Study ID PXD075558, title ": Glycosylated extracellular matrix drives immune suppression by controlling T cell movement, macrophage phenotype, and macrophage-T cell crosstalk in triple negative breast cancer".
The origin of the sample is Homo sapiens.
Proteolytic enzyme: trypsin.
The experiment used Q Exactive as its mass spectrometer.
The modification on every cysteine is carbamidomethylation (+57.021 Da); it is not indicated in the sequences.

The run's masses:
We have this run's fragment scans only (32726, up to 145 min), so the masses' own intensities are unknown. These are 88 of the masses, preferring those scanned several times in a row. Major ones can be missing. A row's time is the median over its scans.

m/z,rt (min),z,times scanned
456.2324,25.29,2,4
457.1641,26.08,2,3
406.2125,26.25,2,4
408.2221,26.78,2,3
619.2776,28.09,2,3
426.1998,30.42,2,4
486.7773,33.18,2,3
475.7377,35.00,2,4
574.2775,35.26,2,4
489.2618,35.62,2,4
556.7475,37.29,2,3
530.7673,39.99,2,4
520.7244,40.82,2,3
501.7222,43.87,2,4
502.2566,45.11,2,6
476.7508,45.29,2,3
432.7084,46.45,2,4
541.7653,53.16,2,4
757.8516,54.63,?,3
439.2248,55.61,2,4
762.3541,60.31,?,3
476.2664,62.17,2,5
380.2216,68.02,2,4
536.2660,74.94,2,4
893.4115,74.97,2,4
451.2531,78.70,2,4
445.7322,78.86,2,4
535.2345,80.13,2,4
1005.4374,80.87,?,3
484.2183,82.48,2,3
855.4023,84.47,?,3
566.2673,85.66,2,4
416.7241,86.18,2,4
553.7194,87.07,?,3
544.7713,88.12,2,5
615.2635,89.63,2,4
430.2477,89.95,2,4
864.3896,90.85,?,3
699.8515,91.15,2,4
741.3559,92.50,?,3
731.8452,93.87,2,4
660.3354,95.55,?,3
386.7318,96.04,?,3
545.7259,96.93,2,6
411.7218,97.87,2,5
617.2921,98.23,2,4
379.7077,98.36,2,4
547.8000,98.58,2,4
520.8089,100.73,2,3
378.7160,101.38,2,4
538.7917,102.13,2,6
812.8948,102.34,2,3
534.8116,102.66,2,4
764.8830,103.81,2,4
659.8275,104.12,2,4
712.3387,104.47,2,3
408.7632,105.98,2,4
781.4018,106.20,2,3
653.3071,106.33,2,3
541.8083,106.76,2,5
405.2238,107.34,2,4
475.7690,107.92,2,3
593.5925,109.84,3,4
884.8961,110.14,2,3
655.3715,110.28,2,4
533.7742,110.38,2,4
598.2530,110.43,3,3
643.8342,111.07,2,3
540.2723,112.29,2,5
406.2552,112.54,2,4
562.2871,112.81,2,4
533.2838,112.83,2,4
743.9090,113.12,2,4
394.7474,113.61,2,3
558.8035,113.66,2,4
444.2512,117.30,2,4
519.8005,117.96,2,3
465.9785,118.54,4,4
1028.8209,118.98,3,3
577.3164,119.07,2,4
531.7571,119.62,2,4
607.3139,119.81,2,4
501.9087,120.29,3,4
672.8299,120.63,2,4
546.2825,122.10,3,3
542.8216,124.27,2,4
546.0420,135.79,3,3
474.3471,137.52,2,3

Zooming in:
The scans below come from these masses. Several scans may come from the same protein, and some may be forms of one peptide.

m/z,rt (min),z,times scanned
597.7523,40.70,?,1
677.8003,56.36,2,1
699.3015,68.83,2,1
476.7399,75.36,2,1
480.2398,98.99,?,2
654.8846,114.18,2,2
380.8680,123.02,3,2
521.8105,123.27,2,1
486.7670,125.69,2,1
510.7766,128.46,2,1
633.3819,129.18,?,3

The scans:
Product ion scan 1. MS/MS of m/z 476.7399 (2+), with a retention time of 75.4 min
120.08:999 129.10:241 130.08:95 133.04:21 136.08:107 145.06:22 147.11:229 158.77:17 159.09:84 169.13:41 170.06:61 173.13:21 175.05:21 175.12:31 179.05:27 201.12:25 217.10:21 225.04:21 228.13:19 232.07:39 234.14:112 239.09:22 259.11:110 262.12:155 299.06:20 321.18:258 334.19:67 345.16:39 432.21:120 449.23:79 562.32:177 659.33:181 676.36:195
Sequence: (ac)-SFNLQSSK
Certainty: almost certain, 99%
Close rivals: none
Source protein: Epidermal retinol dehydrogenase 2 (SDR16C5, Q8N3Y7)
Fragment matches:
147.11: y(1)
234.14: y(2)
321.18: y(3)
449.23: y(4)
562.32: y(5)
676.36: y(6)
129.10: y(1)-H2O
130.08: y(1)-NH3
432.21: y(4)-NH3
659.33: y(6)-NH3
259.11: b(2)-H2O
228.13: NL internal
262.12: FN internal
120.08: immonium F

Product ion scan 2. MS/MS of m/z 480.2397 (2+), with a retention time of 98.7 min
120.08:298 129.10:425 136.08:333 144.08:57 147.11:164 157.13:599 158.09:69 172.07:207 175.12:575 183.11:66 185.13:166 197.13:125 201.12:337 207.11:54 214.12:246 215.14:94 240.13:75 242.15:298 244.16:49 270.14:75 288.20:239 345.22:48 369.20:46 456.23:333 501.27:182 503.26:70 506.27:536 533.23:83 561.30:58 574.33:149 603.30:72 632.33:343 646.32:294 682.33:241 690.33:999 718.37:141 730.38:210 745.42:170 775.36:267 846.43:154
Sequence: (ac)-AGVSFSGHR
Certainty: almost certain, 99%
Close rivals: none
Source protein: Drebrin (DBN1, Q16643)
Fragment matches:
175.12: y(1)
369.20: y(3)
456.23: y(4)
603.30: y(5)
690.33: y(6)
846.43: y(8)
270.14: b(3)
158.09: y(1)-NH3
242.15: a(3)
120.08: immonium F

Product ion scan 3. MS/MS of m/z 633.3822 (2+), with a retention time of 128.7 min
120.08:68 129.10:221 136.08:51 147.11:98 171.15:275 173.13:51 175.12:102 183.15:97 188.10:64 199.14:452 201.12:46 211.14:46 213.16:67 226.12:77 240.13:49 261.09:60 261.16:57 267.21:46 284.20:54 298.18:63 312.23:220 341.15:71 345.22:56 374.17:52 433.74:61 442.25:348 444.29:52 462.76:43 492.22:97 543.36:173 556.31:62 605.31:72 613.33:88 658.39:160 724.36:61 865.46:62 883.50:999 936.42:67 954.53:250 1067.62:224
Sequence: VVLAPQDVVVAR
Certainty: almost certain, 99%
Close rivals: none
Source protein: Inactive tyrosine-protein kinase 7 (PTK7, Q13308)
Fragment matches:
175.12: y(1)
345.22: y(3)
444.29: y(4)
543.36: y(5)
658.39: y(6)
883.50: y(8)
442.25: y(8)++
954.53: y(9)
1067.62: y(10)
199.14: b(2)
312.23: b(3)
433.74: y(8)-NH3++
171.15: a(2)
213.16: VL internal
226.12: PQ internal
284.20: VLA internal
341.15: PQD internal

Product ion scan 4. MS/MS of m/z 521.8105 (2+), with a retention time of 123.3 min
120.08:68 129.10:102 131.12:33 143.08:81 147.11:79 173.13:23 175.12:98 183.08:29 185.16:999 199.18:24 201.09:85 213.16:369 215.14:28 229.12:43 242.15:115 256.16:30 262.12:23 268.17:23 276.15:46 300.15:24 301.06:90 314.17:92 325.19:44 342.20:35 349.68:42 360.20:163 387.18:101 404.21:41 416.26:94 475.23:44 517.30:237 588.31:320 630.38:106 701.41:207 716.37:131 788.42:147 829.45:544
Sequence: IVEAILQEK
Certainty: almost certain, 99%
Close rivals: none
Source protein: Epidermal retinol dehydrogenase 2 (SDR16C5, Q8N3Y7)
Fragment matches:
147.11: y(1)
276.15: y(2)
404.21: y(3)
517.30: y(4)
630.38: y(5)
701.41: y(6)
213.16: b(2)
342.20: b(3)
129.10: y(1)-H2O
387.18: y(3)-NH3
185.16: a(2)
183.08: EA-H2O internal
201.09: EA internal
229.12: VE internal
242.15: LQ internal
300.15: VEA internal
314.17: EAI internal
Probable co-eluting peptide: IVLQIDNAR [z=2] - y(1) 175.12, y(3) 360.20, y(4) 475.23, y(5) 588.31, y(6) 716.37, y(7) 829.45

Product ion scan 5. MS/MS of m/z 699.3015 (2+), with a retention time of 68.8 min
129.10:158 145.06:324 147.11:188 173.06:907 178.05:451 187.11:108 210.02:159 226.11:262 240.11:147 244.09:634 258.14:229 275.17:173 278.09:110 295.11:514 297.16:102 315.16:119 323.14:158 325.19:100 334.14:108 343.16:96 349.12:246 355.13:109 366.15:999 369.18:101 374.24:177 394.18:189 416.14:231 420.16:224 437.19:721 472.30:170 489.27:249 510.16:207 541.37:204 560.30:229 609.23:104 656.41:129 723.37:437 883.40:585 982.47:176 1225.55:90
Sequence: (carb)-EAGDVCYADVQK
Certainty: highly likely, 90%
Close rivals: none
Source protein: Serine/arginine-rich splicing factor 9 (SRSF9, Q13242)
Fragment matches:
147.11: y(1)
275.17: y(2)
374.24: y(3)
489.27: y(4)
560.30: y(5)
723.37: y(6)
883.40: y(7)
982.47: y(8)
1225.55: y(11)
173.06: b(1)
244.09: b(2)
416.14: b(4)
129.10: y(1)-H2O
258.14: y(2)-NH3
145.06: a(1)
343.16: DVQ internal
510.16: CYAD internal

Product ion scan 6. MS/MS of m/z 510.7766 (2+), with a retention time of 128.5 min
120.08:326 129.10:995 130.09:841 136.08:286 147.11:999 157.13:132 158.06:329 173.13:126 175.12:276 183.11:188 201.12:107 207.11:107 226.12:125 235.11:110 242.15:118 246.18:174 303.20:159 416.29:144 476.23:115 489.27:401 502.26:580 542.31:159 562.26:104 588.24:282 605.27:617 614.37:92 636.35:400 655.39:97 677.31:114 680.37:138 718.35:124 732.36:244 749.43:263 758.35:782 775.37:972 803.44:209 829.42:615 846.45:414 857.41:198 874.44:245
Sequence: (carb)-RFEELGVK
Certainty: highly likely, 85%
Close rivals: none
Source protein: Lactoylglutathione lyase (GLO1, Q04760)
Fragment matches:
147.11: y(1)
246.18: y(2)
303.20: y(3)
416.29: y(4)
476.23: b(3)
605.27: b(4)
718.35: b(5)
775.37: b(6)
874.44: b(7)
129.10: y(1)-H2O
130.09: y(1)-NH3
803.44: y(7)-H2O
588.24: b(4)-NH3
758.35: b(6)-NH3
857.41: b(7)-NH3
846.45: a(7)
502.26: precursor-NH3++
120.08: immonium F

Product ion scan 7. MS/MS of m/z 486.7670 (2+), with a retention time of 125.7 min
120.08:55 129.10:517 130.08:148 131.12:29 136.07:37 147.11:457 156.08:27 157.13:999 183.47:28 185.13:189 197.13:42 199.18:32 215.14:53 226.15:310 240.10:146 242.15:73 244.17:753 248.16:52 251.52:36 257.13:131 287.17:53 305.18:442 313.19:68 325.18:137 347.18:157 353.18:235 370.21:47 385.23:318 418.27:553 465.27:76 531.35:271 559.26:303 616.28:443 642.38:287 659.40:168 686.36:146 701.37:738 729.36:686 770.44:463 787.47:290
Sequence: (carb)-FRPDGLPK
Certainty: more likely than not, 75%
Close rivals: none
Source protein: Serum amyloid A-4 protein (SAA4, P35542), if the peptide is right
Fragment matches:
147.11: y(1)
244.17: y(2)
347.18: b(2)
559.26: b(4)
616.28: b(5)
729.36: b(6)
129.10: y(1)-H2O
130.08: y(1)-NH3
226.15: y(2)-H2O
701.37: a(6)
120.08: immonium F

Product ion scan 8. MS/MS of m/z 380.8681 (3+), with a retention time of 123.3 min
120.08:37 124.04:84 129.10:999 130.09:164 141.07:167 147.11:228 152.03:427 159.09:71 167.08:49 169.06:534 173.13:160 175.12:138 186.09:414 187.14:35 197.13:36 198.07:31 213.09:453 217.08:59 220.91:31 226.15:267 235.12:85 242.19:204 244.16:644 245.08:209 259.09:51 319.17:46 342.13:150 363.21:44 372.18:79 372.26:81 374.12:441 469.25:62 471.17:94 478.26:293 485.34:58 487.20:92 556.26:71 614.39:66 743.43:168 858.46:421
Sequence: GQPDEELKPK
Certainty: almost certain, 99%
Close rivals: none
Source protein: Tyrosine--tRNA ligase, cytoplasmic (YARS1, P54577)
Fragment matches:
147.11: y(1)
244.16: y(2)
372.26: y(3)
485.34: y(4)
614.39: y(5)
743.43: y(6)
858.46: y(7)
478.26: y(8)++
319.17: y(8)+++
186.09: b(2)
130.09: y(1)-NH3
226.15: y(2)-H2O
363.21: y(6)-H2O++
469.25: y(8)-H2O++
169.06: b(2)-NH3
213.09: PD internal
217.08: DE-CO internal
242.19: LK internal
245.08: DE internal
259.09: EE internal
342.13: PDE internal
372.18: EEL internal
374.12: DEE internal
471.17: PDEE internal
487.20: DEEL internal

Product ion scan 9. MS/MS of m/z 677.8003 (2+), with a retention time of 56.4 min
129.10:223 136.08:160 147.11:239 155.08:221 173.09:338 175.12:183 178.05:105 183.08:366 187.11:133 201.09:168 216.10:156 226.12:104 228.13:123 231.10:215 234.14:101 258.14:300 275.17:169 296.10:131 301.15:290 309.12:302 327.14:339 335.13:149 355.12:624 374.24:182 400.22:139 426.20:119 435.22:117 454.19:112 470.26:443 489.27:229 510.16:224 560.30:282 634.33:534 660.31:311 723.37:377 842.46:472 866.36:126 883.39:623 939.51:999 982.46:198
Relative to scan 5, this peptide measures about 43.00 Da lighter. Shared peaks include scan 5's y(1), y(2), y(3), y(4), y(5), y(6), y(7) and y(8). Shifted by that mass: scan 5's b(2) to 201.09.
Sequence: EAGDVCYADVQK
Certainty: almost certain, 99%
Close rivals: none
Source protein: Serine/arginine-rich splicing factor 9 (SRSF9, Q13242)
Fragment matches:
147.11: y(1)
275.17: y(2)
374.24: y(3)
489.27: y(4)
560.30: y(5)
723.37: y(6)
883.39: y(7)
982.46: y(8)
201.09: b(2)
129.10: y(1)-H2O
258.14: y(2)-NH3
866.36: y(7)-NH3
183.08: b(2)-H2O
355.12: b(4)-H2O
454.19: b(5)-H2O
173.09: a(2)
228.13: VQ internal
510.16: CYAD internal
136.08: immonium Y

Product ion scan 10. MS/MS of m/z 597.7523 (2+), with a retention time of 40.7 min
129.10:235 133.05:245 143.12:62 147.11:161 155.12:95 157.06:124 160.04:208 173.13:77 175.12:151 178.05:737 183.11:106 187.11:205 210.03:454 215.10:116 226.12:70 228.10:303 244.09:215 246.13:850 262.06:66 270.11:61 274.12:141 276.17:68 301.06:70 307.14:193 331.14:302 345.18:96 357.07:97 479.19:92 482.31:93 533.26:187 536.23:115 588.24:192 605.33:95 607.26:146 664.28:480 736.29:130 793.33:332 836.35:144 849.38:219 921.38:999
Sequence: CLGAEGASCGGR
Certainty: almost certain, 99%
Close rivals: none
Source protein: Insulin-like growth factor-binding protein-like 1 (IGFBPL1, Q8WX77)
Fragment matches:
175.12: y(1)
536.23: y(5)
607.26: y(6)
664.28: y(7)
793.33: y(8)
921.38: y(10)
274.12: b(2)
331.14: b(3)
588.24: b(6)
246.13: a(2)

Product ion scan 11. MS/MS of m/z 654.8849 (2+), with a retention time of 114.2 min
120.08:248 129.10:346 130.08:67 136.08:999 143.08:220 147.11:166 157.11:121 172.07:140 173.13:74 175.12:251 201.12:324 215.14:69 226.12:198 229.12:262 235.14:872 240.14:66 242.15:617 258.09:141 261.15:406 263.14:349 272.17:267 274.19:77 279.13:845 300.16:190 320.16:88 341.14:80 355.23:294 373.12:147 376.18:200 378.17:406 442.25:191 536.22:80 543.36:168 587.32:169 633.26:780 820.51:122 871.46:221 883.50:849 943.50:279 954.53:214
Against scan 3, this peptide measures about 43.01 Da heavier. The peaks in common include scan 3's y(1), y(5), y(8), y(8)++ and y(9). Shifted by that mass: that scan's b(2) to 242.15, b(3) to 355.23.
Sequence: (carb)-VVLAPQDVVVAR
Certainty: more likely than not, 80%
Close rivals: none
Source protein: Inactive tyrosine-protein kinase 7 (PTK7, Q13308), if the peptide is right
Fragment matches:
175.12: y(1)
543.36: y(5)
883.50: y(8)
442.25: y(8)++
954.53: y(9)
143.08: b(1)
242.15: b(2)
355.23: b(3)
341.14: PQD internal

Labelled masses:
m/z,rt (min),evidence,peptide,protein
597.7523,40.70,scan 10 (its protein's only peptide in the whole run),CLGAEGASCGGR,IGFBPL1 (rests on one peptide)
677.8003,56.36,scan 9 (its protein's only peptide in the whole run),EAGDVCYADVQK,SRSF9 (rests on one peptide)
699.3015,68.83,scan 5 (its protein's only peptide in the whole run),(carb)-EAGDVCYADVQK,SRSF9 (rests on one peptide)
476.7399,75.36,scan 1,(ac)-SFNLQSSK,SDR16C5
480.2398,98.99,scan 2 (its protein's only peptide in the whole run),(ac)-AGVSFSGHR,DBN1 (rests on one peptide)
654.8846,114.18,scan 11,(carb)-VVLAPQDVVVAR (uncertain),"PTK7, if the peptide is right"
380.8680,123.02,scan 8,GQPDEELKPK,YARS1
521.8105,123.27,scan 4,IVEAILQEK,SDR16C5
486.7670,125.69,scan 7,(carb)-FRPDGLPK (uncertain),"SAA4, if the peptide is right"
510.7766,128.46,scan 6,(carb)-RFEELGVK,GLO1
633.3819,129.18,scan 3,VVLAPQDVVVAR,PTK7

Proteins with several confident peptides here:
- Scans 1 and 4: 2 peptides of Epidermal retinol dehydrogenase 2 (SDR16C5, Q8N3Y7). These scans cover residues 2-9 and 254-262 of its 309 residues.